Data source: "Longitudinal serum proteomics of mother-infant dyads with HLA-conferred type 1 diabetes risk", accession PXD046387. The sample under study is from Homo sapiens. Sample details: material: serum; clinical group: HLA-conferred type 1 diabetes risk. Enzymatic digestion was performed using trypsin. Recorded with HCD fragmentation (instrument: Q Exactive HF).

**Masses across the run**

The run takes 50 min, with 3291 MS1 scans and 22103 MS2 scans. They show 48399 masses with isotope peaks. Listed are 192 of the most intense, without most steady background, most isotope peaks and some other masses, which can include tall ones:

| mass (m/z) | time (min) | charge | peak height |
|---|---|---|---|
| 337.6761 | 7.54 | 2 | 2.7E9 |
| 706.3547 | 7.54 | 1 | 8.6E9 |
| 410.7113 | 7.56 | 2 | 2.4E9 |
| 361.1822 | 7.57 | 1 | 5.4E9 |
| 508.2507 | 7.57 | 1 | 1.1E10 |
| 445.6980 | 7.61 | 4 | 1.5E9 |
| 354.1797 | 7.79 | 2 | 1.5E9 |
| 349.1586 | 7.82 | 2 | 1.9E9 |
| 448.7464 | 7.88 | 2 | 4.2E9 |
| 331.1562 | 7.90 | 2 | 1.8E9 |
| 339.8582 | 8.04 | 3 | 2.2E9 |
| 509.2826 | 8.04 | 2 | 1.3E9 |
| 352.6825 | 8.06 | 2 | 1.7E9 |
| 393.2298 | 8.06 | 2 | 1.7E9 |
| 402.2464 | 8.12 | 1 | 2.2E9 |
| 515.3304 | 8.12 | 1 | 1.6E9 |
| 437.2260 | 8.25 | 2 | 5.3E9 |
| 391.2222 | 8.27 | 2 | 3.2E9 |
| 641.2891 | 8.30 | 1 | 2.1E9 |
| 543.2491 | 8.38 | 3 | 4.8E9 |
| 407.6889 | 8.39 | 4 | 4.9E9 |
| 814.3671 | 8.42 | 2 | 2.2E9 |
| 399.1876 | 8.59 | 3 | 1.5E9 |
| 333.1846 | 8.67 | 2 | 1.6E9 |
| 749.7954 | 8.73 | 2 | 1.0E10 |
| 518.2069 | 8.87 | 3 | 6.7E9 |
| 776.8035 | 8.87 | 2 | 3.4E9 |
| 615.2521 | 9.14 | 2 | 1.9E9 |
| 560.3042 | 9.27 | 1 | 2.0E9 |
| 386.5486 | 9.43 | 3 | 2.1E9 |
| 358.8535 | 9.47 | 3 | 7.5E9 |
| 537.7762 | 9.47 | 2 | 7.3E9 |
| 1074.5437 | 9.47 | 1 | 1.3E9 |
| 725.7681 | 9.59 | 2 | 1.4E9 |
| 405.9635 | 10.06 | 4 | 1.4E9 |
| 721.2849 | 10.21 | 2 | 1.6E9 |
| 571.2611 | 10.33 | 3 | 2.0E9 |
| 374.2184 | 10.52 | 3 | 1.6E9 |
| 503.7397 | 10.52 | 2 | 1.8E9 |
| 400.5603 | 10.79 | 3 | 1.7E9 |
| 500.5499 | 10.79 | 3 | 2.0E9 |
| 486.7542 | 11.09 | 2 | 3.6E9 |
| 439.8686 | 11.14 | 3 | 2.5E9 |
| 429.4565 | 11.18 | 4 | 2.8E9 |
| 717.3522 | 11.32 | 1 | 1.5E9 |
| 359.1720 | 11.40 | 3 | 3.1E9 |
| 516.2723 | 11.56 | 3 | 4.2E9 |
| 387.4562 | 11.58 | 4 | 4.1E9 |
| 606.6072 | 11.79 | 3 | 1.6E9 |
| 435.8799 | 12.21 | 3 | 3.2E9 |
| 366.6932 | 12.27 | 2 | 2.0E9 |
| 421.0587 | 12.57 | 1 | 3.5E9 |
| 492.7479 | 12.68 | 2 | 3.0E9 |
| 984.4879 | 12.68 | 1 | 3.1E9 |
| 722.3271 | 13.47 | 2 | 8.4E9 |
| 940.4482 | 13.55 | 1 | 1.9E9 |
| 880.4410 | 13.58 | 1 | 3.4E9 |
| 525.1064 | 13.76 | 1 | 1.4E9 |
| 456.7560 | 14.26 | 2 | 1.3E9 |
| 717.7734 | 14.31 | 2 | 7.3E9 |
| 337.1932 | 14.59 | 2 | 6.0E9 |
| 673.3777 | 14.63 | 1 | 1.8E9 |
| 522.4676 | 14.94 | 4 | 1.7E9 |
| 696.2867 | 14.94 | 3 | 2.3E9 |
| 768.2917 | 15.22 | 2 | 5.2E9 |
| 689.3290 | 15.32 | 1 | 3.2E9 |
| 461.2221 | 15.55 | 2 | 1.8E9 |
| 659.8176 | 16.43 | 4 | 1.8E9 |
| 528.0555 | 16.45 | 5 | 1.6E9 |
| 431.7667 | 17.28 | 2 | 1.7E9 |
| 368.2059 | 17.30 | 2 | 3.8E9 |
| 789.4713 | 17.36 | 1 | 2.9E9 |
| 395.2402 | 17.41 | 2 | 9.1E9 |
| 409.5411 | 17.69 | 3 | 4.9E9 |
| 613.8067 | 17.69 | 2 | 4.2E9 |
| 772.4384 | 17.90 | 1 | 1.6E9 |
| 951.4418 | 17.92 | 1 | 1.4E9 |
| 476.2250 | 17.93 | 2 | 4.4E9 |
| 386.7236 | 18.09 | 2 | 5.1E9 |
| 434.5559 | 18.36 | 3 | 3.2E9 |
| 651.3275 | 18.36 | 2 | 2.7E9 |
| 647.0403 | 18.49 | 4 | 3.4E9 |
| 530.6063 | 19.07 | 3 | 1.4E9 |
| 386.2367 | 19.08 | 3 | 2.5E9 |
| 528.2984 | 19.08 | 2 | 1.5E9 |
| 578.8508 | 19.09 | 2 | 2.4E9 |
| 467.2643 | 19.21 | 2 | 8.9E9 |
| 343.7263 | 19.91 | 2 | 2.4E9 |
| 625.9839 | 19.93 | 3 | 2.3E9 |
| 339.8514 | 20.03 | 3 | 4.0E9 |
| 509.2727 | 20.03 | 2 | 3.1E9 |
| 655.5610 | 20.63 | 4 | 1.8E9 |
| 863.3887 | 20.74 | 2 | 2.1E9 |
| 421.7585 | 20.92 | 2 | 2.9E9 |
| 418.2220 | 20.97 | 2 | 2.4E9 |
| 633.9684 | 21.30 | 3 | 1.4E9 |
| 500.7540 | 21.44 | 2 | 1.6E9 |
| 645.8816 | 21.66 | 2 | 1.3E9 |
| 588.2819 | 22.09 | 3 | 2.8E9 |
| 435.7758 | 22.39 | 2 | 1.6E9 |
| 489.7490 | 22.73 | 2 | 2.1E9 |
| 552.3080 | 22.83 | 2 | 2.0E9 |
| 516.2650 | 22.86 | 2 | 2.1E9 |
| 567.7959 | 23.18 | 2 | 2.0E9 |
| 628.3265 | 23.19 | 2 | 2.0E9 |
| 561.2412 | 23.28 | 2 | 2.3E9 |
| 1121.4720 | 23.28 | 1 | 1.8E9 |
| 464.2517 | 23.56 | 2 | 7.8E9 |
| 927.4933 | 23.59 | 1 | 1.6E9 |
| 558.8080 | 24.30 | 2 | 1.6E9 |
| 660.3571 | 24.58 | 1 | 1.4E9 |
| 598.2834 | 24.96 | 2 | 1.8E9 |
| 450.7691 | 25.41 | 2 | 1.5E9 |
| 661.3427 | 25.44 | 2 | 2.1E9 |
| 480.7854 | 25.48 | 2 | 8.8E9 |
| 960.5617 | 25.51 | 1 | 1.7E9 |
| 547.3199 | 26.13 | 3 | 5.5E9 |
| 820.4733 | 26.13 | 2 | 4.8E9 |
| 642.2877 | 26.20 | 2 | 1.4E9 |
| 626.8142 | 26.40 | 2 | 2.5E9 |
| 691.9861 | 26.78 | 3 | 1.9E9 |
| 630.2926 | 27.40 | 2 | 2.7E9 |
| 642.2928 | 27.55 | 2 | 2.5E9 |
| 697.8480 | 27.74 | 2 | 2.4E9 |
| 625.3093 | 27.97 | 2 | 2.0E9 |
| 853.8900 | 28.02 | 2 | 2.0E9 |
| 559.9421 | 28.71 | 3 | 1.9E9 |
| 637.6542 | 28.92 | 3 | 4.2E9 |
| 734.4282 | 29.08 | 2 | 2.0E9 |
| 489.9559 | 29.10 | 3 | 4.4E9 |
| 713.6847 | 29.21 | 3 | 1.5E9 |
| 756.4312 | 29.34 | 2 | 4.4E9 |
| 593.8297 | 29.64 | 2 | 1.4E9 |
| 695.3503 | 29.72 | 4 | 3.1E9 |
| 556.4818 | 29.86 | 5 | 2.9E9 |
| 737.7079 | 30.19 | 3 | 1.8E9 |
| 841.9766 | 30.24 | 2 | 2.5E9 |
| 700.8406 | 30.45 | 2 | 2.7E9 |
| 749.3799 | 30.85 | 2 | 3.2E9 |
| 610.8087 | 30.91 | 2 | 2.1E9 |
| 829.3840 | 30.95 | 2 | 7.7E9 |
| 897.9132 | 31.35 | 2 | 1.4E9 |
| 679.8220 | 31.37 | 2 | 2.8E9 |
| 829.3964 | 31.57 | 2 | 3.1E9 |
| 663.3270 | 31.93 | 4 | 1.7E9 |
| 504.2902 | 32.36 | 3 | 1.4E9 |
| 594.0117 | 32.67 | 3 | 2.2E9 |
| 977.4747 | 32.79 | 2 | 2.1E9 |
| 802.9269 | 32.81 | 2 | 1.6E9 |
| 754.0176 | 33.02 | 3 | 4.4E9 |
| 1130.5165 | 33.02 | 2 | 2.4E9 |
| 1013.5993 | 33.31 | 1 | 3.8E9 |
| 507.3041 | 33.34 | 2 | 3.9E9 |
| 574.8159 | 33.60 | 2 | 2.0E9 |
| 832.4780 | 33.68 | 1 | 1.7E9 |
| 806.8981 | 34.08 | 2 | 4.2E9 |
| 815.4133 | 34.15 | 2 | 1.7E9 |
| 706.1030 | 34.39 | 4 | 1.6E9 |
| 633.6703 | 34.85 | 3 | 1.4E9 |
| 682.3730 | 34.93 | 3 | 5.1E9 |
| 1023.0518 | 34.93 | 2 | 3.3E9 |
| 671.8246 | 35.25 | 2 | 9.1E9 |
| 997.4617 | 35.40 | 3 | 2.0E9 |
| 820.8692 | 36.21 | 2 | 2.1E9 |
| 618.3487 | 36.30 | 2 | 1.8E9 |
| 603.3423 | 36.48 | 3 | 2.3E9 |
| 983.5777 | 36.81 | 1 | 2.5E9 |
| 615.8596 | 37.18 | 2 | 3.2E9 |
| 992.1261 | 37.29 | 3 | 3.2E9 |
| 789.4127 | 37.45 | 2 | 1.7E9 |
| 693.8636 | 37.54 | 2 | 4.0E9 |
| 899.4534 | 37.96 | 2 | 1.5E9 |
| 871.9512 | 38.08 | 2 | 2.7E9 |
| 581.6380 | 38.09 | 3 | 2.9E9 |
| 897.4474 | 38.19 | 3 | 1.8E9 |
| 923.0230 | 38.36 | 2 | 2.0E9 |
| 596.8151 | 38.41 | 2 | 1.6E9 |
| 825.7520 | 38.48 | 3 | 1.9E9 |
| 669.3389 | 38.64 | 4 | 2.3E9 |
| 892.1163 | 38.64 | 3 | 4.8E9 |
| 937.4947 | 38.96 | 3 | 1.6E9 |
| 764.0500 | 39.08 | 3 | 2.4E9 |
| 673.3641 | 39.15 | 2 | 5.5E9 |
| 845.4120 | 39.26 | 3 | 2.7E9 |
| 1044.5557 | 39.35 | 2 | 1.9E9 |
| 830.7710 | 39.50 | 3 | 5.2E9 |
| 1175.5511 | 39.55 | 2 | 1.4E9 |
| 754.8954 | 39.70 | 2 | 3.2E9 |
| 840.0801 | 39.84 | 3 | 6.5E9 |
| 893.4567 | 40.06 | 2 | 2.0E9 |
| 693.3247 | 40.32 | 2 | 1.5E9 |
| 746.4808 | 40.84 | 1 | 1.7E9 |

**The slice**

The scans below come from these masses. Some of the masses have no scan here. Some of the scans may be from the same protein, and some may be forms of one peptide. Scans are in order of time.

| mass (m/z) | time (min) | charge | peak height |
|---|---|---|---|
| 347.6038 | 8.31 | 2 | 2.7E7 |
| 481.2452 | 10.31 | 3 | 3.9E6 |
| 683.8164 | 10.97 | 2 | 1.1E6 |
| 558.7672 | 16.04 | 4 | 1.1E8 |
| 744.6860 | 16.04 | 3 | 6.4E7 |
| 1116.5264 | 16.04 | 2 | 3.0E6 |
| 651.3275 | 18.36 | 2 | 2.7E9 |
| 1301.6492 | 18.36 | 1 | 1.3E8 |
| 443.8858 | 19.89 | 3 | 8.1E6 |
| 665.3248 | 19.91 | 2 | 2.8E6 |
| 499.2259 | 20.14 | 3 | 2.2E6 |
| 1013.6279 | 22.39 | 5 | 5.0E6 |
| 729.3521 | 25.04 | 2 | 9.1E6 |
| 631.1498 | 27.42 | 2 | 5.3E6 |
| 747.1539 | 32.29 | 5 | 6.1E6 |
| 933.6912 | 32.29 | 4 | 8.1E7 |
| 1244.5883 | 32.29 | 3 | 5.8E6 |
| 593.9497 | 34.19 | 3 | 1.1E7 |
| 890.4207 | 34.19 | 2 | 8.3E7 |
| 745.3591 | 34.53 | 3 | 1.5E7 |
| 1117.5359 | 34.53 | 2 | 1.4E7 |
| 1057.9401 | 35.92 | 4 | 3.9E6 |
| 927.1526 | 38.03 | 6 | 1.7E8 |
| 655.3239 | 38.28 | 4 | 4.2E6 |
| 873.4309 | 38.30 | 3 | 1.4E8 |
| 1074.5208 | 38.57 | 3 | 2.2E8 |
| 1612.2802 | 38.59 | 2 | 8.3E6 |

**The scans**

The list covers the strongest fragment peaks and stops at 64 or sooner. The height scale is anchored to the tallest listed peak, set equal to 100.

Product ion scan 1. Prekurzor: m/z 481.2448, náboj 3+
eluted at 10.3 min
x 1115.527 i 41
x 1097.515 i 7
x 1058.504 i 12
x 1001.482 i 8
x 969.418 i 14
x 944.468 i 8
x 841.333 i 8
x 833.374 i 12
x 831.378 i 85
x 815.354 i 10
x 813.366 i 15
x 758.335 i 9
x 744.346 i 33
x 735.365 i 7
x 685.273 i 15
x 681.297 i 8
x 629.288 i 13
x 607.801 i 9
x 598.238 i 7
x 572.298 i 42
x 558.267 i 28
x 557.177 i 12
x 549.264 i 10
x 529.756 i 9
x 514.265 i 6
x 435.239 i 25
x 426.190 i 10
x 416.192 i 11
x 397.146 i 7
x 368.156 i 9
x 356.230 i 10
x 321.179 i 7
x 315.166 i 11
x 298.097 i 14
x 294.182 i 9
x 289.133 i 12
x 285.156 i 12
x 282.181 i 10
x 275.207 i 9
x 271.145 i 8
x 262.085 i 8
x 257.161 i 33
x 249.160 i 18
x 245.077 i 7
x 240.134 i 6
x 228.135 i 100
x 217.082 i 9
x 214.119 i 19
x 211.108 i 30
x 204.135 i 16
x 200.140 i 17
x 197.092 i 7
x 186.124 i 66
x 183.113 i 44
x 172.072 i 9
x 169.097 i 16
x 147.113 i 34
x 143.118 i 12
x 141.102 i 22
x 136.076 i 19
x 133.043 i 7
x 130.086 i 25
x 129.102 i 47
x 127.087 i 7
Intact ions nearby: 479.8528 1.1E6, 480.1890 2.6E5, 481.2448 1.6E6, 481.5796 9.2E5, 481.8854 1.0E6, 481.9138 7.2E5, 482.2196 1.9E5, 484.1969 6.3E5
Match: INVGGGLSGDHC(cam)KK
Estimated probability: 99%
Protein: Complement component C8 alpha chain (C8A, P07357)
Labelled peaks:
228.135 → b(2)+
831.378 → y(7)+
186.124 → internal-NV-CO
129.102 → y(1)-H2O+
572.298 → y(4)+
1115.527 → y(11)+
147.113 → y(1)+
744.346 → y(6)+
211.108 → b(2)-NH3+
558.267 → y(11)++
130.086 → y(1)-NH3+
435.239 → y(3)+
214.119 → internal-NV
200.140 → a(2)+
813.366 → y(7)-H2O+
298.097 → internal-HC(cam)
1058.504 → y(10)+
289.133 → internal-C(cam)K
285.156 → internal-GGGL
315.166 → internal-GGLS
416.192 → y(7)++
426.190 → internal-HC(cam)K
549.264 → y(11)-H2O++
529.756 → y(10)++
607.801 → y(12)++
172.072 → internal-GGG
275.207 → y(2)+
944.468 → y(8)+
1001.482 → y(9)+
133.043 → imm(C(cam))
1097.515 → y(11)-H2O+
397.146 → internal-SGDH

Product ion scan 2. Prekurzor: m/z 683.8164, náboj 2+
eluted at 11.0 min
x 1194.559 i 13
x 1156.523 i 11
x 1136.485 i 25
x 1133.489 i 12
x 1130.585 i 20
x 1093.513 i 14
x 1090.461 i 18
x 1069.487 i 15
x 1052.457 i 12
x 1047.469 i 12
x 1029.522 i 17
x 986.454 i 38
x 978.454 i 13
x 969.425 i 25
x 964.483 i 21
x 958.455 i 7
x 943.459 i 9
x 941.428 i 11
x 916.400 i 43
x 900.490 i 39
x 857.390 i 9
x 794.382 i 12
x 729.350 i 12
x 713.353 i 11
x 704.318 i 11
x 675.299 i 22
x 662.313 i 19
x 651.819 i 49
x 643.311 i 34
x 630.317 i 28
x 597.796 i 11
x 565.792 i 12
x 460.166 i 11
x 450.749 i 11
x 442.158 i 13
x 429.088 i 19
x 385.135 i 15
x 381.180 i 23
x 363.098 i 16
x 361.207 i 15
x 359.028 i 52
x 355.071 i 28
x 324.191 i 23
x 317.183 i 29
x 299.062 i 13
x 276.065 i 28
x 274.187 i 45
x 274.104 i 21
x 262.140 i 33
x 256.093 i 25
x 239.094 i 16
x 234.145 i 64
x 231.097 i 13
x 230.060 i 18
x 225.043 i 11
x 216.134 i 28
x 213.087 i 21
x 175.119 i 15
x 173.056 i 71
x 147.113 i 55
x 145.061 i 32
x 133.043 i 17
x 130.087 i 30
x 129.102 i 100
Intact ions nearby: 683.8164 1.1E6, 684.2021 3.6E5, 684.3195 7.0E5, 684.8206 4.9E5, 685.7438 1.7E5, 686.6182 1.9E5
Match: (carb)-ETEGLRQEM(ox)SK
Estimated probability: 90%
Protein: Apolipoprotein A-I (APOA1, P02647)
Labelled peaks:
129.102 → y(1)-H2O+
173.056 → b(1)+
234.145 → y(2)+
147.113 → y(1)+
651.819 → p-CH4SO++
900.490 → y(8)-CH4SO+
986.454 → b(8)+
145.061 → a(1)+
130.087 → y(1)-NH3+
317.183 → y(3)-CH4SO+
216.134 → y(2)-H2O+
969.425 → b(8)-NH3+
256.093 → b(2)-H2O+
381.180 → y(3)+
675.299 → p-NH3++
964.483 → y(8)+
274.104 → b(2)+
1130.585 → y(10)-CH4SO+
385.135 → b(3)-H2O+
1069.487 → b(9)-CH4SO+
442.158 → b(4)-H2O+
1133.489 → b(9)+
565.792 → y(10)-CH4SO++
729.350 → b(6)+
794.382 → y(6)+
460.166 → b(4)+
597.796 → y(10)++
1156.523 → b(10)-CH4SO+
958.455 → a(8)+

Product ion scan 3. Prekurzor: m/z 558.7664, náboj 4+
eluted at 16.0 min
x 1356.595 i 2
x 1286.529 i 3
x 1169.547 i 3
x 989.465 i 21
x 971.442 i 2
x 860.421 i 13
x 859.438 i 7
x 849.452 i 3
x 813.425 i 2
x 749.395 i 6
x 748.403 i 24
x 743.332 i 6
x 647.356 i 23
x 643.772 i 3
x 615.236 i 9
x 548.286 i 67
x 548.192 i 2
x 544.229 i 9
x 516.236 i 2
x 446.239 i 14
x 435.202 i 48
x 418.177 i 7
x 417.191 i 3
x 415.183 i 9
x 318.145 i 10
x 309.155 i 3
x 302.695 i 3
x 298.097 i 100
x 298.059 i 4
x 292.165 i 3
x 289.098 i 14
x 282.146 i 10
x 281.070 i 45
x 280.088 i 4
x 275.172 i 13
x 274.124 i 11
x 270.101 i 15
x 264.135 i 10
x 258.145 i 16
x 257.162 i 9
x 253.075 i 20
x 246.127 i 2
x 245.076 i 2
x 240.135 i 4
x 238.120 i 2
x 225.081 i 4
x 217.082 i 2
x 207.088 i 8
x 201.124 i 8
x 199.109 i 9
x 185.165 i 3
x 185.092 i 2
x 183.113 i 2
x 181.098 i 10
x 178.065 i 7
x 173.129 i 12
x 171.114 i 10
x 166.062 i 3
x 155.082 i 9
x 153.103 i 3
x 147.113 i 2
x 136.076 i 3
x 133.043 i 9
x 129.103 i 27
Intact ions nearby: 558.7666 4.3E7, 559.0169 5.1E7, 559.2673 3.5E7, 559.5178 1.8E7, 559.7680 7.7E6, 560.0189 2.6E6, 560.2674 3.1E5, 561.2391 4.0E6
Match: C(cam)HPGYKPTTDEPTTVIC(cam)QK
Estimated probability: 99%
Protein: C4b-binding protein alpha chain (C4BPA, P04003)
Labelled peaks:
298.097 → b(2)+
548.286 → y(4)+
435.202 → y(3)+
129.103 → y(1)-H2O+
748.403 → y(6)+
647.356 → y(5)+
258.145 → y(2)-NH3+
270.101 → a(2)+
289.098 → internal-C(cam)Q
446.239 → internal-PGYK
275.172 → y(2)+
173.129 → internal-TV-CO
274.124 → internal-IC(cam)
171.114 → internal-PT-CO
318.145 → internal-PGY
181.098 → internal-PT-H2O
257.162 → y(2)-H2O+
615.236 → b(5)+
415.183 → internal-PTTD
199.109 → internal-PT
133.043 → a(1)+
544.229 → internal-PTTDE
155.082 → internal-PG
201.124 → internal-TV
418.177 → y(3)-NH3+
743.332 → b(6)+
280.088 → b(2)-H2O+
292.165 → internal-YK
417.191 → y(3)-H2O+
136.076 → imm(Y)
849.452 → y(7)+
643.772 → b(11)++
217.082 → internal-TD
147.113 → y(1)+
245.076 → internal-DE
183.113 → internal-TV-H2O
246.127 → internal-IC(cam)-CO

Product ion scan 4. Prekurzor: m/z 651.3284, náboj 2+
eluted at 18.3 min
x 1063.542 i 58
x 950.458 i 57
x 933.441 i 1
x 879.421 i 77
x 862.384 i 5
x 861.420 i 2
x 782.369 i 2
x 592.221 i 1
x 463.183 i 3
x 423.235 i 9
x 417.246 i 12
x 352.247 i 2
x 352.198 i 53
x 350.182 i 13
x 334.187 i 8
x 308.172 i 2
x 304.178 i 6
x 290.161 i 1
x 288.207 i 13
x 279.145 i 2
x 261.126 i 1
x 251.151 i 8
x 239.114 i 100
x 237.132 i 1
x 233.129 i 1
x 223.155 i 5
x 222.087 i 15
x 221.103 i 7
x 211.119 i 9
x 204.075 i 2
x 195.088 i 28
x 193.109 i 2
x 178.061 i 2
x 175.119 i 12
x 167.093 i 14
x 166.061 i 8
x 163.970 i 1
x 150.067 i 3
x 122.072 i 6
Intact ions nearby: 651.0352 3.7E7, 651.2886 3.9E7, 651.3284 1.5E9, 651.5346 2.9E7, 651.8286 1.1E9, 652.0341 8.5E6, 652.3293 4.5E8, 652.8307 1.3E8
Match: THLAPYSDELR
Estimated probability: 99%
Protein: Apolipoprotein A-I (APOA1, P02647)
Labelled peaks:
239.114 → b(2)+
879.421 → y(7)+
1063.542 → y(9)+
950.458 → y(8)+
352.198 → b(3)+
288.207 → y(2)+
175.119 → y(1)+
417.246 → y(3)+
211.119 → a(2)+
423.235 → b(4)+
251.151 → internal-HL
334.187 → b(3)-H2O+
221.103 → b(2)-H2O+
223.155 → internal-HL-CO
463.183 → internal-PYSD
782.369 → y(6)+
592.221 → internal-PYSDE
261.126 → internal-PY
233.129 → internal-PY-CO

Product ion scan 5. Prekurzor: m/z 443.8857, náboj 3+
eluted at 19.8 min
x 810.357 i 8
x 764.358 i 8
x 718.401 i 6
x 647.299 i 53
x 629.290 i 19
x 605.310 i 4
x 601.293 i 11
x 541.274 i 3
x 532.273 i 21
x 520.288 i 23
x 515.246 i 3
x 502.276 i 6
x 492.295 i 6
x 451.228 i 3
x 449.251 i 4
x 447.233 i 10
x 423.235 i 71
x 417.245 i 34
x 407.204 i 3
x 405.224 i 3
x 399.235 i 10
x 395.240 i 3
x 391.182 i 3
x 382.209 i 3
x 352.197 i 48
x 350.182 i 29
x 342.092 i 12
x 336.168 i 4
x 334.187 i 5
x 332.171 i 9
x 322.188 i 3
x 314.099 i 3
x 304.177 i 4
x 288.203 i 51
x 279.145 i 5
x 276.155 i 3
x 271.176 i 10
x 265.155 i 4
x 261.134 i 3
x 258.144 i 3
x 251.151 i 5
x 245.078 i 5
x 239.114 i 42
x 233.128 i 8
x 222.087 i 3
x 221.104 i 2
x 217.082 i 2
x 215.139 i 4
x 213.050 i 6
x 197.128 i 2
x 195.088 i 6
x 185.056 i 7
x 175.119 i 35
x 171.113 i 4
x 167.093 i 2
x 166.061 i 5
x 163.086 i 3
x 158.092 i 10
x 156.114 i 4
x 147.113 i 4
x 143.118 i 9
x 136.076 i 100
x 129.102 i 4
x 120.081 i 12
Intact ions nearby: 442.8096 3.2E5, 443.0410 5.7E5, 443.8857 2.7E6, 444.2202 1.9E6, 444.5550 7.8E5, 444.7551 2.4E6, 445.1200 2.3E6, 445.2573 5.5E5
Compared with scan 4, the neutral mass is about 27.99 Da heavier. Recurring here: that scan's b(2)+, b(3)+, b(4)+, y(1)+, y(2)+ and y(3)+. Moved by the same mass: scan 4's y(6)+ to 810.357.
Match: THLAPYS(fo)DELR
Estimated probability: 90%
Protein: Apolipoprotein A-I (APOA1, P02647)
Labelled peaks:
136.076 → imm(Y)
423.235 → b(4)+
647.299 → y(5)+
288.203 → y(2)+
352.197 → b(3)+
239.114 → b(2)+
175.119 → y(1)+
417.245 → y(3)+
520.288 → b(5)+
532.273 → y(4)+
629.290 → y(5)-H2O+
399.235 → y(3)-H2O+
158.092 → y(1)-NH3+
271.176 → y(2)-NH3+
810.357 → y(6)+
502.276 → b(5)-H2O+
492.295 → a(5)+
251.151 → internal-HL
334.187 → b(3)-H2O+
245.078 → internal-DE
322.188 → internal-HLA
405.224 → b(4)-H2O+
395.240 → a(4)+
515.246 → y(4)-NH3+
217.082 → internal-DE-CO
221.104 → b(2)-H2O+

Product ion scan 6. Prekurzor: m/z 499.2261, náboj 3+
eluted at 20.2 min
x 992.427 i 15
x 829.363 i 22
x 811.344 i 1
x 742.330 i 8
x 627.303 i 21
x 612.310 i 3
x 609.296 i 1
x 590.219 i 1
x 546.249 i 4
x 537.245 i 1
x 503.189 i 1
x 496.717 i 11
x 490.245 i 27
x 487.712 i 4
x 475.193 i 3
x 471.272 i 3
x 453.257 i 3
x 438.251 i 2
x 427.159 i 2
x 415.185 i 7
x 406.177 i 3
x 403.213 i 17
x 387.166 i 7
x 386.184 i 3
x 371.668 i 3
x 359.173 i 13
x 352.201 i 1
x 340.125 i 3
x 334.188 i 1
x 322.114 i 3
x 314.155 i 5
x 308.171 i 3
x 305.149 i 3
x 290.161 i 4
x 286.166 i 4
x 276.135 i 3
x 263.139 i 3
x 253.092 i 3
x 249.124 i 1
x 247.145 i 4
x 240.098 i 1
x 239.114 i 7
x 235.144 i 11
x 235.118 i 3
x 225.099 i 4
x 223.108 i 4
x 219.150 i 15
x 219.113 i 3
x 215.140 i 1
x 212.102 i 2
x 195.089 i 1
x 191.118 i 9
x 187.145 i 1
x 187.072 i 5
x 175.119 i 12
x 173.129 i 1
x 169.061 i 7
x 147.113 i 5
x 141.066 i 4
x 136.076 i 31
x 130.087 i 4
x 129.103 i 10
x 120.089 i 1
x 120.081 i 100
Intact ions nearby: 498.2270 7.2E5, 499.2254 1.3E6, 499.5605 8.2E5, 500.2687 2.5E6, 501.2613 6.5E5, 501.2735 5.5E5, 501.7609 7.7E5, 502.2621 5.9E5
Match: EGAFVYSDHSPMR
Estimated probability: 99%
Protein: Collectin-11 (COLEC11, Q9BWP8)
Labelled peaks:
120.081 → imm(F)
136.076 → imm(Y)
490.245 → y(4)+
829.363 → y(7)+
627.303 → y(5)+
403.213 → y(3)+
992.427 → y(8)+
219.150 → internal-FV-CO
175.119 → y(1)+
235.144 → internal-VY-CO
496.717 → y(8)++
191.118 → internal-AF-CO
742.330 → y(6)+
169.061 → b(2)-H2O+
415.185 → y(7)++
387.166 → b(4)-H2O+
314.155 → y(5)++
187.072 → b(2)+
225.099 → internal-HS
546.249 → y(9)++
247.145 → internal-FV
487.712 → y(8)-H2O++
219.113 → internal-AF
406.177 → y(7)-H2O++
263.139 → internal-VY
371.668 → y(6)++
305.149 → y(5)-H2O++
322.114 → internal-SDH-H2O
386.184 → y(3)-NH3+
340.125 → internal-SDH
276.135 → internal-GAF
253.092 → internal-DH
427.159 → internal-SDHS
240.098 → b(3)-H2O+
537.245 → y(9)-H2O++
503.189 → internal-YSDH
609.296 → y(5)-H2O+

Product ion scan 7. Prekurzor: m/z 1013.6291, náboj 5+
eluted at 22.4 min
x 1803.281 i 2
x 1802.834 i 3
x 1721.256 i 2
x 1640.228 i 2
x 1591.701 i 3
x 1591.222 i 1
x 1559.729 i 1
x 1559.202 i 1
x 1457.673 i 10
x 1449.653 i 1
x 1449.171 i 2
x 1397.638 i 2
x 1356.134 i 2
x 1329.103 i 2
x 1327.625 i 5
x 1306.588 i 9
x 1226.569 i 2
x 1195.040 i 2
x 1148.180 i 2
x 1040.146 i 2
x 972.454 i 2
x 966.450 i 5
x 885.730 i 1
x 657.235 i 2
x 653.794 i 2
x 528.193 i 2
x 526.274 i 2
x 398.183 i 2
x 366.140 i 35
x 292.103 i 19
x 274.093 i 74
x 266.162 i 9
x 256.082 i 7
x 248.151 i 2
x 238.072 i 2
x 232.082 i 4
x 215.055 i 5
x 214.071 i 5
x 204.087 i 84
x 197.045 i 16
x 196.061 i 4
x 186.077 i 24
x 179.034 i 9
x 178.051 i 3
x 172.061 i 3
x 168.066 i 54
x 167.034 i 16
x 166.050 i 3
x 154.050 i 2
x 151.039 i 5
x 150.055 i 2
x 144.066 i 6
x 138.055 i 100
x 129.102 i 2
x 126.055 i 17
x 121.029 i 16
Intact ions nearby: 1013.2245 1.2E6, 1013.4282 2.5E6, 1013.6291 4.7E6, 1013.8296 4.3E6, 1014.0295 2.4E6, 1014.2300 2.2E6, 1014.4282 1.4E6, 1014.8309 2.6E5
Match: YPHKPEINSTTHPGADLQENFC(cam)R, glycosylated (about 2353 Da of glycan, composition uncertain)
Estimated probability: 90%
Protein: Prothrombin (F2, P00734)
Labelled peaks:
138.055 → oxonium HexNAc fragment
204.087 → oxonium HexNAc
168.066 → oxonium HexNAc-2H2O
366.140 → oxonium HexHexNAc
186.077 → oxonium HexNAc-H2O
1457.673 → Y1++
1306.588 → y(11)+
266.162 → internal-HK
144.066 → oxonium HexNAc fragment
966.450 → y(7)+
1721.256 → Y4++
398.183 → b(3)+
1640.228 → Y3++
1356.134 → Y0++
526.274 → b(4)+
528.193 → oxonium Hex2HexNAc
653.794 → y(11)++
1559.729 → b(14)+
1559.202 → Y2++

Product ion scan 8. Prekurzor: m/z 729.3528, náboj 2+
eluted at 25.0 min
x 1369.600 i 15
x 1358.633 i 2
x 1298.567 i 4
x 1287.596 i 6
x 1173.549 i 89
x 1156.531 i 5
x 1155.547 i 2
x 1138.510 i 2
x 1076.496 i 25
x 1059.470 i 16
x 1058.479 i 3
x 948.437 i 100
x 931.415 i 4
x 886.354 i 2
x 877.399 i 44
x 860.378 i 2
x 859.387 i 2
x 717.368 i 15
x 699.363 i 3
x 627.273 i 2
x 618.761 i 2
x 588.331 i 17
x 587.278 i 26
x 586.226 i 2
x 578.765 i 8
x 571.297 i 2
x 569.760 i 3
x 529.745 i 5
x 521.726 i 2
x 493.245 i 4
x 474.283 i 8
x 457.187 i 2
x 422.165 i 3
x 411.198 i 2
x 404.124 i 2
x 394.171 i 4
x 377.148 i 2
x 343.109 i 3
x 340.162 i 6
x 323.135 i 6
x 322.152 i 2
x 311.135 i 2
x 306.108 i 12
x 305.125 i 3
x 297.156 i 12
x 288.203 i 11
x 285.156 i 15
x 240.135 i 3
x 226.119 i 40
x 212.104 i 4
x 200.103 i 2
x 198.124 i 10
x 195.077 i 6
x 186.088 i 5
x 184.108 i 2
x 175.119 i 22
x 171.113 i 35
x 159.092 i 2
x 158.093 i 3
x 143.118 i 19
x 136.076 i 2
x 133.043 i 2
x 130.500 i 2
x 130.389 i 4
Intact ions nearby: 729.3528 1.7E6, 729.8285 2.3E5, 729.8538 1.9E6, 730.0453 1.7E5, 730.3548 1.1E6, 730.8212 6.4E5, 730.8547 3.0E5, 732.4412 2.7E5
Match: VANPQAC(cam)ENWLR
Estimated probability: 99%
Protein: Complement C1r subcomponent (C1R, P00736)
Labelled peaks:
948.437 → y(7)+
1173.549 → y(9)+
877.399 → y(6)+
226.119 → internal-PQ
171.113 → b(2)+
587.278 → y(9)++
1076.496 → y(8)+
175.119 → y(1)+
143.118 → a(2)+
588.331 → y(4)+
1059.470 → y(8)-NH3+
285.156 → b(3)+
717.368 → y(5)+
297.156 → internal-PQA
288.203 → y(2)+
198.124 → internal-PQ-CO
578.765 → y(9)-NH3++
474.283 → y(3)+
1287.596 → y(10)+
340.162 → internal-NPQ
529.745 → y(8)-H2O++
186.088 → internal-AN
1156.531 → y(9)-NH3+
493.245 → b(5)-NH3+
931.415 → y(7)-NH3+
212.104 → internal-NP
1058.479 → y(8)-H2O+
158.093 → y(1)-NH3+
699.363 → y(5)-H2O+
1358.633 → y(11)+
859.387 → y(6)-H2O+
860.378 → y(6)-NH3+
159.092 → imm(W)
586.226 → internal-PQAC(cam)E
571.297 → y(4)-NH3+
457.187 → internal-PQAC(cam)
133.043 → imm(C(cam))
404.124 → internal-C(cam)EN
184.108 → internal-NP-CO
200.103 → internal-QA
1155.547 → y(9)-H2O+
411.198 → internal-ANPQ

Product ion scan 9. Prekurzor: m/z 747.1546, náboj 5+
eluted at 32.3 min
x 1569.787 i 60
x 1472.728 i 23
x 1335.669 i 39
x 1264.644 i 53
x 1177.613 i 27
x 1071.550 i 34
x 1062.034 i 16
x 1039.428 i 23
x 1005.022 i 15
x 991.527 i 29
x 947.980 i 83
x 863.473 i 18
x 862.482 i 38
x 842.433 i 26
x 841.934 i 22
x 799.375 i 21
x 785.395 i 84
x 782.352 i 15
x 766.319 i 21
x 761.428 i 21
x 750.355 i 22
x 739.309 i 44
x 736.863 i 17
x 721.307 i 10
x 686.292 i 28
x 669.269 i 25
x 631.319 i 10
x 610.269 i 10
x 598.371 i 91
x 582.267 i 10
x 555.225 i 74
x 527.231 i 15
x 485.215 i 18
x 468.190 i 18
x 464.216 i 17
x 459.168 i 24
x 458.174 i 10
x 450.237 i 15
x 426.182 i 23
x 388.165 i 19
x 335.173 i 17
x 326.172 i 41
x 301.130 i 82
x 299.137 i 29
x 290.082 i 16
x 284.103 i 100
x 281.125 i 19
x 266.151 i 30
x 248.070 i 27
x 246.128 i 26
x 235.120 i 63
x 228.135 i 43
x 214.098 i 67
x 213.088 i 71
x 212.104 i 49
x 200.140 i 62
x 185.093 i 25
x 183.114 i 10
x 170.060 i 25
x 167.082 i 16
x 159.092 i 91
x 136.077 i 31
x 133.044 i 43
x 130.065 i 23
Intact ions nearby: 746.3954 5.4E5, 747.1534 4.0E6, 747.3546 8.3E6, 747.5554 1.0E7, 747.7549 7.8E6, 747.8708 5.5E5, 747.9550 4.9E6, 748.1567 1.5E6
Match: WNPSPPAC(cam)EPNSC(cam)INLPDIPHASWETYPRPTK
Estimated probability: 99%
Protein: C4b-binding protein alpha chain (C4BPA, P04003)
Labelled peaks:
284.103 → b(2)-NH3+
159.092 → imm(W)
598.371 → y(5)+
785.395 → y(13)++
947.980 → y(16)++
301.130 → b(2)+
555.225 → internal-PPAC(cam)E
213.088 → internal-PD
235.120 → internal-PH
200.140 → internal-IN-CO
1569.787 → y(13)+
1264.644 → y(10)+
212.104 → internal-NP
133.044 → imm(C(cam))
228.135 → internal-IN
326.172 → internal-LPD
1335.669 → y(11)+
862.482 → y(7)+
136.077 → imm(Y)
266.151 → internal-PPA
299.137 → internal-NPS
991.527 → y(8)+
686.292 → internal-PNSC(cam)IN
1177.613 → y(9)+
248.070 → internal-SC(cam)
842.433 → y(14)++ iso1
669.269 → internal-PAC(cam)EPN
185.093 → internal-PS
459.168 → internal-PNSC(cam)
1039.428 → b(9)+
426.182 → internal-PPAC(cam)
1472.728 → y(12)+
841.934 → y(14)++
750.355 → b(7)+
761.428 → y(6)+
281.125 → internal-NPS-H2O
388.165 → internal-C(cam)IN
485.215 → b(4)+
468.190 → b(4)-NH3+
736.863 → y(12)++
290.082 → internal-C(cam)E
167.082 → internal-PS-H2O
450.237 → internal-PSPPA
610.269 → internal-PSPPAC(cam)
458.174 → internal-PAC(cam)E
582.267 → b(5)+
631.319 → internal-PDIPHA

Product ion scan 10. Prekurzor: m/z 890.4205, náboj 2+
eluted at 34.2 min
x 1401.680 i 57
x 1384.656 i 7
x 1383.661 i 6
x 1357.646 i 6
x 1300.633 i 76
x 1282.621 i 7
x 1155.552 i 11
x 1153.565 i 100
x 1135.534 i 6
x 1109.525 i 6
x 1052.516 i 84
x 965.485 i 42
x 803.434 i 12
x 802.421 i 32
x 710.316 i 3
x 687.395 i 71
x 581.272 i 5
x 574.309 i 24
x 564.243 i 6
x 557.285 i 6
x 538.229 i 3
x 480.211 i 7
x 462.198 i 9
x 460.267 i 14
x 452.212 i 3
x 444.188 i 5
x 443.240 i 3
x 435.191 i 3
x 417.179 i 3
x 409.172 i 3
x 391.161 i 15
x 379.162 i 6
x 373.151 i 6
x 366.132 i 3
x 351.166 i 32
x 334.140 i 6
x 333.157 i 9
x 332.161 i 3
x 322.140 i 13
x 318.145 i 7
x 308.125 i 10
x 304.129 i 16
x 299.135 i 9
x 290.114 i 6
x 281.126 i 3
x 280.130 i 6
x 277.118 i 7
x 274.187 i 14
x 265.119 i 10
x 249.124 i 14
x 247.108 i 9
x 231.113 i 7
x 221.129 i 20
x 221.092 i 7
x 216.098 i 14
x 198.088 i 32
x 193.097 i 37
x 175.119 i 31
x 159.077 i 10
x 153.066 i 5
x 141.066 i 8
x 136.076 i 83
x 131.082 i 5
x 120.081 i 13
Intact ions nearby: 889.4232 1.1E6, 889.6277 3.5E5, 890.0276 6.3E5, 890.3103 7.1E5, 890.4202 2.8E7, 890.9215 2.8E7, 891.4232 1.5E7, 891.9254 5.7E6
Match: ASGYTFTSYDINWVR
Estimated probability: 99%
Protein: Immunoglobulin heavy variable 1-8 (IGHV1-8, P0DP01)
Labelled peaks:
1153.565 → y(9)+
1052.516 → y(8)+
136.076 → imm(Y)
1300.633 → y(10)+
687.395 → y(5)+
1401.680 → y(11)+
965.485 → y(7)+
193.097 → internal-GY-CO
198.088 → b(3)-H2O+
802.421 → y(6)+
351.166 → a(4)+
175.119 → y(1)+
574.309 → y(4)+
221.129 → internal-TF-CO
304.129 → internal-GYT-H2O
249.124 → internal-TF
460.267 → y(3)+
216.098 → b(3)+
274.187 → y(2)+
120.081 → imm(F)
322.140 → internal-GYT
308.125 → internal-SGY
159.077 → b(2)+
265.119 → internal-YT
462.198 → b(5)-H2O+
247.108 → internal-YT-H2O
141.066 → b(2)-H2O+
1282.621 → y(10)-H2O+
221.092 → internal-GY
231.113 → internal-TF-H2O
1384.656 → y(11)-NH3+
480.211 → b(5)+
290.114 → internal-SGY-H2O
1383.661 → y(11)-H2O+
379.162 → b(4)+
557.285 → y(4)-NH3+
131.082 → a(2)+
443.240 → y(3)-NH3+
452.212 → a(5)+
409.172 → internal-SGYT
366.132 → internal-SYD
710.316 → b(7)-H2O+

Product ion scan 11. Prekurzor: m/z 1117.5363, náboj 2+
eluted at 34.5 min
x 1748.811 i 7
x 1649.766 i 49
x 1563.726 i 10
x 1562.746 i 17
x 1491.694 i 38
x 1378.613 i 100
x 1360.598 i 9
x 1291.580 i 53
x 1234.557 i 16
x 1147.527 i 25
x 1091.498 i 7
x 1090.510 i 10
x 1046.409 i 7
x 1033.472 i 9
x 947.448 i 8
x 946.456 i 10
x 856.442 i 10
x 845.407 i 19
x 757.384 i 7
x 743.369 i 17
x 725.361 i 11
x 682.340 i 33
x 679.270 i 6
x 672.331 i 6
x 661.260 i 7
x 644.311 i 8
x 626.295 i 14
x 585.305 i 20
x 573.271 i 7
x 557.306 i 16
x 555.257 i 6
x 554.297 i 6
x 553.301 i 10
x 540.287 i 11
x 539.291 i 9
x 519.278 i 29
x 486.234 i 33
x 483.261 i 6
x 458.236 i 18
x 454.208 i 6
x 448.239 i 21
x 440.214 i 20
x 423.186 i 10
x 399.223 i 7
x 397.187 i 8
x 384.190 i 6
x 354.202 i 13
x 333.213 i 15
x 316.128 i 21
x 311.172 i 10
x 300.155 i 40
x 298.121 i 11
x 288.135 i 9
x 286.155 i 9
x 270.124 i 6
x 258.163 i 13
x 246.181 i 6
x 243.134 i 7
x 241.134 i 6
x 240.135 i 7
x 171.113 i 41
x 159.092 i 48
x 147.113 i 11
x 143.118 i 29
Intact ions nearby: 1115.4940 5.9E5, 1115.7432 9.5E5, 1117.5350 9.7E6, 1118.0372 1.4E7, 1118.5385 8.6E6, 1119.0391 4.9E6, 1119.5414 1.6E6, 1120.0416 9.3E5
Match: GLEWVSAISGSGGSTYYADSVK
Estimated probability: 99%
Protein: Immunoglobulin heavy variable 3-23 (IGHV3-23, P01764)
Labelled peaks:
1378.613 → y(14)+
1291.580 → y(13)+
1649.766 → y(17)+
159.092 → imm(W)
171.113 → b(2)+
300.155 → b(3)+
1491.694 → y(15)+
682.340 → y(6)+
486.234 → b(4)+
143.118 → a(2)+
519.278 → y(5)+
1147.527 → y(11)+
316.128 → internal-EW
448.239 → y(4)+
585.305 → b(5)+
845.407 → y(7)+
458.236 → a(4)+
1562.746 → y(16)+
743.369 → b(7)+
557.306 → a(5)+
1234.557 → y(12)+
333.213 → y(3)+
725.361 → b(7)-H2O+
147.113 → y(1)+
298.121 → internal-EW-H2O
946.456 → y(8)+
1090.510 → y(10)+
288.135 → internal-EW-CO
1360.598 → y(14)-H2O+
286.155 → internal-WV
243.134 → internal-LE
672.331 → b(6)+
246.181 → y(2)+

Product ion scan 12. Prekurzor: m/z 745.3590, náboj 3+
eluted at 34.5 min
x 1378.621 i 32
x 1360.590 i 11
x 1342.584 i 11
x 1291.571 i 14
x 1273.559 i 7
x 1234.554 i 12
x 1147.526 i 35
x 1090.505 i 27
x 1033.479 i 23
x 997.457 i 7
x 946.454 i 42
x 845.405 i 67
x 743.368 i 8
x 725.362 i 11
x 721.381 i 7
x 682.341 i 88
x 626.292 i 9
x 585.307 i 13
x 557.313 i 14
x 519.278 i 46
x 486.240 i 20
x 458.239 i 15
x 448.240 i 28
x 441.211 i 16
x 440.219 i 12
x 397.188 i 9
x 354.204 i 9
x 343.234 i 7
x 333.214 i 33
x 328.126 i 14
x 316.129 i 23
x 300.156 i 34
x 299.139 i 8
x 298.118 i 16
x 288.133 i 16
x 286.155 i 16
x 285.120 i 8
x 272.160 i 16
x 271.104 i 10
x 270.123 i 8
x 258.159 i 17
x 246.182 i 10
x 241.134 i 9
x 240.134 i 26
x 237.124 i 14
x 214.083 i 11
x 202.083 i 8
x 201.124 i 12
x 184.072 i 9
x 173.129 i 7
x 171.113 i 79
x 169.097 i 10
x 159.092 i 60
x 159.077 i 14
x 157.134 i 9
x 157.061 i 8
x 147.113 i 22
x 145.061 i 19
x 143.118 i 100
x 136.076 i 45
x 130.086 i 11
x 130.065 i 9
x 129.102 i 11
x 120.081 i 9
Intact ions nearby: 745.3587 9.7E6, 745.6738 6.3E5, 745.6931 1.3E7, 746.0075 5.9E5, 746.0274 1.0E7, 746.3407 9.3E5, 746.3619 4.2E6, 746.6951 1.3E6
Same neutral mass as scan 11, in a different charge state and at about the same time. The peaks in common include scan 11's y(6)+, y(7)+, y(8)+, y(10)+, y(11)+, y(12)+, y(13)+ and y(14)+.
Match: GLEWVSAISGSGGSTYYADSVK
Estimated probability: 99%
Protein: Immunoglobulin heavy variable 3-23 (IGHV3-23, P01764)
Labelled peaks:
143.118 → a(2)+
682.341 → y(6)+
171.113 → b(2)+
845.405 → y(7)+
159.092 → imm(W)
519.278 → y(5)+
136.076 → imm(Y)
946.454 → y(8)+
1147.526 → y(11)+
300.156 → b(3)+
333.214 → y(3)+
1378.621 → y(14)+
448.240 → y(4)+
1090.505 → y(10)+
316.129 → internal-EW
1033.479 → y(9)+
147.113 → y(1)+
486.240 → b(4)+
145.061 → internal-SG
258.159 → internal-WV-CO
288.133 → internal-EW-CO
298.118 → internal-EW-H2O
272.160 → a(3)+
286.155 → internal-WV
458.239 → a(4)+
1291.571 → y(13)+
159.077 → internal-SA
585.307 → b(5)+
201.124 → internal-IS
1234.554 → y(12)+
130.086 → y(1)-NH3+
129.102 → y(1)-H2O+
725.362 → b(7)-H2O+
246.182 → y(2)+
184.072 → internal-GSG-H2O
743.368 → b(7)+
202.083 → internal-GSG
1273.559 → y(13)-H2O+
173.129 → internal-IS-CO

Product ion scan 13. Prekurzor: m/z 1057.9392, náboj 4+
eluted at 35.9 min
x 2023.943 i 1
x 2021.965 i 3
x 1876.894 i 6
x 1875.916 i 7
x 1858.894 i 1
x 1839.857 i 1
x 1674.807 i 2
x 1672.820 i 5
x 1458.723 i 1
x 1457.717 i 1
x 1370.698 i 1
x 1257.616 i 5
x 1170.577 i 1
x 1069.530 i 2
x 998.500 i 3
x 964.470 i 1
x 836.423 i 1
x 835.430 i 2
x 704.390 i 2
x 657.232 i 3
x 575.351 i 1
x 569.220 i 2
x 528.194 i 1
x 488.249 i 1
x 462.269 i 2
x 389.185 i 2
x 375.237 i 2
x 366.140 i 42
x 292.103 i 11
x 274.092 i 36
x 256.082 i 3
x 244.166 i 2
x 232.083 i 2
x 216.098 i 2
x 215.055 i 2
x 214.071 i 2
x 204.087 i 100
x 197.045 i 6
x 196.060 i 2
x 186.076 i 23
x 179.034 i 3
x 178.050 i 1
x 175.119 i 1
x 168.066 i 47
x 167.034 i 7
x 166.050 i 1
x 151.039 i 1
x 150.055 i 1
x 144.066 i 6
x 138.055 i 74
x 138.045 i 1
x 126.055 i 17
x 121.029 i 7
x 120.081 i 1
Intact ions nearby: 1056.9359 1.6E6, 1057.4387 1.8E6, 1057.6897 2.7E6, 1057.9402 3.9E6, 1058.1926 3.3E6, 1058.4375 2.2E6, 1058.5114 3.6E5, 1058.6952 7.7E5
Match: N(HexNAc5Hex5Fuc1NeuAc2)TSISTAYMELSSLR at M+2
Estimated probability: 90%
Protein: Immunoglobulin heavy variable 1-8 (IGHV1-8, P0DP01)
Labelled peaks:
204.087 → oxonium HexNAc
138.055 → oxonium HexNAc fragment
168.066 → oxonium HexNAc-2H2O
366.140 → oxonium HexHexNAc
274.092 → oxonium NeuAc-H2O
186.076 → oxonium HexNAc-H2O
292.103 → oxonium NeuAc
1875.916 → Y1+
144.066 → oxonium HexNAc fragment
1257.616 → y(11)+
1672.820 → Y0+
657.232 → oxonium HexHexNAcNeuAc
998.500 → y(8)+
2021.965 → Y1+Fuc+
462.269 → y(4)+
704.390 → y(6)+
835.430 → y(7)+
216.098 → b(2)+
375.237 → y(3)+
1069.530 → y(9)+
1170.577 → y(10)+
528.194 → oxonium Hex2HexNAc
575.351 → y(5)+
1458.723 → y(13)+ iso1
1457.717 → y(13)+
175.119 → y(1)+
1370.698 → y(12)+

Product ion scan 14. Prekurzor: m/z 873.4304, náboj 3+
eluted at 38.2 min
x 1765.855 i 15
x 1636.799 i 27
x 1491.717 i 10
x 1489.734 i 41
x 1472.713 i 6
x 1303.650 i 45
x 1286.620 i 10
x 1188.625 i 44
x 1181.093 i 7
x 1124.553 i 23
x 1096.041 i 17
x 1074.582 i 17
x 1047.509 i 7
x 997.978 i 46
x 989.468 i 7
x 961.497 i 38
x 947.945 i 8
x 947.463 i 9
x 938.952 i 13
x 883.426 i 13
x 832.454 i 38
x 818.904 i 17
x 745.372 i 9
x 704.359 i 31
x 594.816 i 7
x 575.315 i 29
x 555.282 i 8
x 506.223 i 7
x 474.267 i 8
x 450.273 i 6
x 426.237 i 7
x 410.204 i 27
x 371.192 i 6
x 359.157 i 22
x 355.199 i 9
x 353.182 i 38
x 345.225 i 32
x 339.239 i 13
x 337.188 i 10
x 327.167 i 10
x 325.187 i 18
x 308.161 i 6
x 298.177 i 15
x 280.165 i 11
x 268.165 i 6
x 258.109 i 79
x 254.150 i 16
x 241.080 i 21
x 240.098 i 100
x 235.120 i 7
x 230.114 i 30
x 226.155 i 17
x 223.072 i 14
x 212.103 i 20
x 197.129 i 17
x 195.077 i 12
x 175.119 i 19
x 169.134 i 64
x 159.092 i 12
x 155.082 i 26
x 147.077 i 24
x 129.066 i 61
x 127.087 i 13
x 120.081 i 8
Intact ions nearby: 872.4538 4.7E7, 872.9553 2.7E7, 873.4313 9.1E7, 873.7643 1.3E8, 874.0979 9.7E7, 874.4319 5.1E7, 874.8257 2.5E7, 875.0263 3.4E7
Match: EQLGPVTQEFWDNLEKETEGLR
Estimated probability: 99%
Protein: Apolipoprotein A-I (APOA1, P02647)
Labelled peaks:
240.098 → b(2)-H2O+
258.109 → b(2)+
169.134 → internal-PV-CO
997.978 → y(16)++
1303.650 → y(11)+
1188.625 → y(10)+
1489.734 → y(12)+
961.497 → y(8)+
353.182 → b(3)-H2O+
832.454 → y(7)+
345.225 → y(3)+
704.359 → y(6)+
230.114 → a(2)+
575.315 → y(5)+
410.204 → b(4)-H2O+
1636.799 → y(13)+
155.082 → internal-GP
1124.553 → y(19)++
359.157 → internal-TQE
241.080 → b(2)-NH3+
175.119 → y(1)+
1096.041 → y(18)++
197.129 → internal-PV
1074.582 → y(9)+
818.904 → y(13)++
254.150 → internal-GPV
298.177 → internal-PVT
1765.855 → y(14)+
127.087 → internal-GP-CO
883.426 → y(14)++
159.092 → imm(W)
280.165 → internal-PVT-H2O
1286.620 → y(11)-NH3+
947.463 → y(15)++
745.372 → y(12)++
355.199 → internal-GPVT
120.081 → imm(F)
555.282 → internal-PVTQE
474.267 → y(4)+
1047.509 → y(17)++
594.816 → y(10)++
506.223 → internal-TQEF
989.468 → y(16)-NH3++
426.237 → internal-PVTQ
1181.093 → y(20)++
268.165 → internal-LGP
371.192 → b(3)+
1472.713 → y(12)-NH3+

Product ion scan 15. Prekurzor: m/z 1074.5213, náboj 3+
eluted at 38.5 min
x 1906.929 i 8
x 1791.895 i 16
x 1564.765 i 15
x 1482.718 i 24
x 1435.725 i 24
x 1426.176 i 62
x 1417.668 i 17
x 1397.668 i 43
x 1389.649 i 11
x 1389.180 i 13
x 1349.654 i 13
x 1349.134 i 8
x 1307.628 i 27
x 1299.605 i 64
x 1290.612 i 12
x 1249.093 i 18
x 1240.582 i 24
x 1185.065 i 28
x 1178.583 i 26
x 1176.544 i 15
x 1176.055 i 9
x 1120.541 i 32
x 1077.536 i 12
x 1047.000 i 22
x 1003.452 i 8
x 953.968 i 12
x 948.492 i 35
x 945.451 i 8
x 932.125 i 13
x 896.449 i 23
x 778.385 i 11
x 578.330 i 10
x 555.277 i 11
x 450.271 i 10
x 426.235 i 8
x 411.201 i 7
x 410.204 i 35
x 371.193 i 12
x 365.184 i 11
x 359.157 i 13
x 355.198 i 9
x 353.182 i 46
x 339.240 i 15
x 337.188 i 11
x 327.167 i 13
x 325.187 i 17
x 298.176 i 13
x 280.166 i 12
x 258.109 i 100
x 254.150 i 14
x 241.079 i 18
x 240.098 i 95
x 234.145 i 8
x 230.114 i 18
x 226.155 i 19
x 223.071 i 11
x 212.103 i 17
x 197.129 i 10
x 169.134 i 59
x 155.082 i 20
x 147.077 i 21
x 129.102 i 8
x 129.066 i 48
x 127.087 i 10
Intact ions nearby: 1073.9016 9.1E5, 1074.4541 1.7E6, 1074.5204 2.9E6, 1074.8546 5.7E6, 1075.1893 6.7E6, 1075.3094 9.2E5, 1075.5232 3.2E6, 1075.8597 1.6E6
Relative to scan 14, the neutral mass is about 603.27 Da heavier. Shared peaks include that scan's b(2)+ and b(3)+. Shifted by that mass: that scan's y(1)+ to 778.385 (y(6)+ here), y(3)+ to 948.492 (y(8)+ here), y(4)+ to 1077.536 (y(9)+ here), y(5)+ to 1178.583 (y(10)+ here), y(6)+ to 1307.628 (y(11)+ here).
Match: EQLGPVTQEFWDNLEKETEGLRQEMSK
Estimated probability: 99%
Protein: Apolipoprotein A-I (APOA1, P02647)
Labelled peaks:
258.109 → b(2)+
240.098 → b(2)-H2O+
1299.605 → y(21)++
1426.176 → y(24)++
169.134 → internal-PV-CO
353.182 → b(3)-H2O+
1397.668 → y(23)++
948.492 → y(8)+
410.204 → b(4)-H2O+
1120.541 → y(18)++
1185.065 → y(19)++
1307.628 → y(11)+
1178.583 → y(10)+
1435.725 → y(12)+
1482.718 → y(25)++
1240.582 → y(20)-NH3++
896.449 → y(15)++
1047.000 → y(17)++
155.082 → internal-GP
230.114 → a(2)+
241.079 → b(2)-NH3+
1249.093 → y(20)++
1417.668 → y(24)-NH3++
1791.895 → y(15)+
1564.765 → y(13)+
1176.544 → y(19)-NH3++
254.150 → internal-GPV
298.176 → internal-PVT
1389.180 → y(23)-NH3++
359.157 → internal-TQE
1077.536 → y(9)+
953.968 → y(16)++
1290.612 → y(11)-NH3+
371.193 → b(3)+
280.166 → internal-PVT-H2O
365.184 → y(3)+
778.385 → y(6)+
555.277 → internal-PVTQE
197.129 → internal-PV
127.087 → internal-GP-CO
1176.055 → y(19)-H2O++
355.198 → internal-GPVT
945.451 → y(16)-NH3++
129.102 → y(1)-H2O+
234.145 → y(2)+
1349.134 → y(22)++
1906.929 → y(16)+
426.235 → internal-PVTQ

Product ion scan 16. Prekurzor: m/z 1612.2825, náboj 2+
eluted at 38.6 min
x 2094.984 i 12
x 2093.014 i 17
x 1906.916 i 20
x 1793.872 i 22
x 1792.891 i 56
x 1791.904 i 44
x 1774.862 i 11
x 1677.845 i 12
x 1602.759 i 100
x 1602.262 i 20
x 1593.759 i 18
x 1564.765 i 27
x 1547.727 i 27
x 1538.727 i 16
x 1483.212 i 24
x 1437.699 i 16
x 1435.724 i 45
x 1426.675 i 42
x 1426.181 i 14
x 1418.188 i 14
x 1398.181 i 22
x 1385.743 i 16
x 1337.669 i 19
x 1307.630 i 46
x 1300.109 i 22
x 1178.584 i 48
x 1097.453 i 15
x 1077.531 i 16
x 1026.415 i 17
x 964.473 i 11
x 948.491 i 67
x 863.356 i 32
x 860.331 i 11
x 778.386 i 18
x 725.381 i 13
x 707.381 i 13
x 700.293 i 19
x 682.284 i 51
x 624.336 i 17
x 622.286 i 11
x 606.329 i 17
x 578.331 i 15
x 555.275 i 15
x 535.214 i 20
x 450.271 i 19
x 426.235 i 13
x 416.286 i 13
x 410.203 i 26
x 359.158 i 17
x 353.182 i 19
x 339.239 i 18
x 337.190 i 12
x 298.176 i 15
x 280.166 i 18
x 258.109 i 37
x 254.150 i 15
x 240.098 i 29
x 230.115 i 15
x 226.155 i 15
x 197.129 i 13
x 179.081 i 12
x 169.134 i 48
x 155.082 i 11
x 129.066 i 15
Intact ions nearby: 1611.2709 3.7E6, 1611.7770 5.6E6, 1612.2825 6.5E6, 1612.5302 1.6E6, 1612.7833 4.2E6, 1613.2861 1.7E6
Match: EQLGPVTQEFWDNLEKETEGLRQEMSK at M+2
Estimated probability: 90%
Other candidates: EQLGPVTQEFWDN(deam)LEKETEGLRQEMSK at M+1 (10%)
The 1 Da shift has two readings: isotope or deamidation.
Protein: Apolipoprotein A-I (APOA1, P02647)
Labelled peaks (first sequence):
1602.759 → p-NH3++
948.491 → y(8)+
169.134 → internal-PV-CO
1178.584 → y(10)+
1307.630 → y(11)+
1435.724 → y(12)+
1791.904 → y(15)+
1426.675 → y(24)++ iso1
258.109 → b(2)+
240.098 → b(2)-H2O+
1564.765 → y(13)+
1547.727 → y(13)-NH3+
410.203 → b(4)-H2O+
1906.916 → y(16)+
1602.262 → p-H2O++
353.182 → b(3)-H2O+
280.166 → internal-PVT-H2O
778.386 → y(6)+
606.329 → b(6)-H2O+
359.158 → internal-TQE
624.336 → b(6)+
2093.014 → y(17)+
1077.531 → y(9)+
555.275 → internal-PVTQE
254.150 → internal-GPV
230.115 → a(2)+
298.176 → internal-PVT
1426.181 → y(24)++
197.129 → internal-PV
707.381 → b(7)-H2O+
426.235 → internal-PVTQ
725.381 → b(7)+
1677.845 → y(14)+
155.082 → internal-GP
964.473 → b(9)-H2O+
622.286 → y(5)+
1774.862 → y(15)-NH3+

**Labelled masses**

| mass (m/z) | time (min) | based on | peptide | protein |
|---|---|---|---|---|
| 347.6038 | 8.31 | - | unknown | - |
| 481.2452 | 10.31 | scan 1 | INVGGGLSGDHC(cam)KK | C8A |
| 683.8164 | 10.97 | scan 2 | (carb)-ETEGLRQEM(ox)SK | APOA1 |
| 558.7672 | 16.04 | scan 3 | C(cam)HPGYKPTTDEPTTVIC(cam)QK | C4BPA |
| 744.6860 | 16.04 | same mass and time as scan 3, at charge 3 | C(cam)HPGYKPTTDEPTTVIC(cam)QK | C4BPA |
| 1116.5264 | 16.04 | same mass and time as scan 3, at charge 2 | C(cam)HPGYKPTTDEPTTVIC(cam)QK | C4BPA |
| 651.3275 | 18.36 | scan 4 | THLAPYSDELR | APOA1 |
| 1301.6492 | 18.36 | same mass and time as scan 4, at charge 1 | THLAPYSDELR | APOA1 |
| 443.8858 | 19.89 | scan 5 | THLAPYS(fo)DELR | APOA1 |
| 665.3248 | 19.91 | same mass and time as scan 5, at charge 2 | THLAPYS(fo)DELR | APOA1 |
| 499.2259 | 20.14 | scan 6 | EGAFVYSDHSPMR | COLEC11 |
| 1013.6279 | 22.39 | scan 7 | YPHKPEINSTTHPGADLQENFC(cam)R plus an N-glycan near 2353 Da; its composition is open | F2 |
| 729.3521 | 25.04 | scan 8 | VANPQAC(cam)ENWLR | C1R |
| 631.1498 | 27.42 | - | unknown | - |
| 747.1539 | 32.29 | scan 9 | WNPSPPAC(cam)EPNSC(cam)INLPDIPHASWETYPRPTK | C4BPA |
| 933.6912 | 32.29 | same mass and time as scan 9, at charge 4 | WNPSPPAC(cam)EPNSC(cam)INLPDIPHASWETYPRPTK | C4BPA |
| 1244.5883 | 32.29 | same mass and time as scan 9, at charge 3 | WNPSPPAC(cam)EPNSC(cam)INLPDIPHASWETYPRPTK | C4BPA |
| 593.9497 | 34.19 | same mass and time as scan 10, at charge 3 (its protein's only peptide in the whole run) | ASGYTFTSYDINWVR | IGHV1-8 (rests on one peptide) |
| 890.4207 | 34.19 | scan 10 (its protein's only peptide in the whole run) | ASGYTFTSYDINWVR | IGHV1-8 (rests on one peptide) |
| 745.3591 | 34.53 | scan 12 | GLEWVSAISGSGGSTYYADSVK | IGHV3-23 |
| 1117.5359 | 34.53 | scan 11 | GLEWVSAISGSGGSTYYADSVK | IGHV3-23 |
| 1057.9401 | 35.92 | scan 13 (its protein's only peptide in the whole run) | N(HexNAc5Hex5Fuc1NeuAc2)TSISTAYMELSSLR at M+2 | IGHV1-8 (rests on one peptide) |
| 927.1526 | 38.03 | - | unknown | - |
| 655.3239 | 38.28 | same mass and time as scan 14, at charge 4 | EQLGPVTQEFWDNLEKETEGLR | APOA1 |
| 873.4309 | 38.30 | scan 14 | EQLGPVTQEFWDNLEKETEGLR | APOA1 |
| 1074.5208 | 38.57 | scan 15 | EQLGPVTQEFWDNLEKETEGLRQEMSK | APOA1 |
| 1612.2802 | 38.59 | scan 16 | EQLGPVTQEFWDNLEKETEGLRQEMSK at M+2 | APOA1 |

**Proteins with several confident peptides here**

- Scans 2, 4, 5, 14, 15 and 16: 4 peptides of Apolipoprotein A-I (APOA1, P02647). These scans cover residues 86-112 and 185-195 of its 267 residues.
- Scans 3 and 9: 2 peptides of C4b-binding protein alpha chain (C4BPA, P04003). These scans cover residues 287-318 and 332-350 of its 597 residues.
- Scans 10 and 13: 2 peptides of Immunoglobulin heavy variable 1-8 (IGHV1-8, P0DP01). These scans cover residues 43-57 and 92-106 of its 117 residues.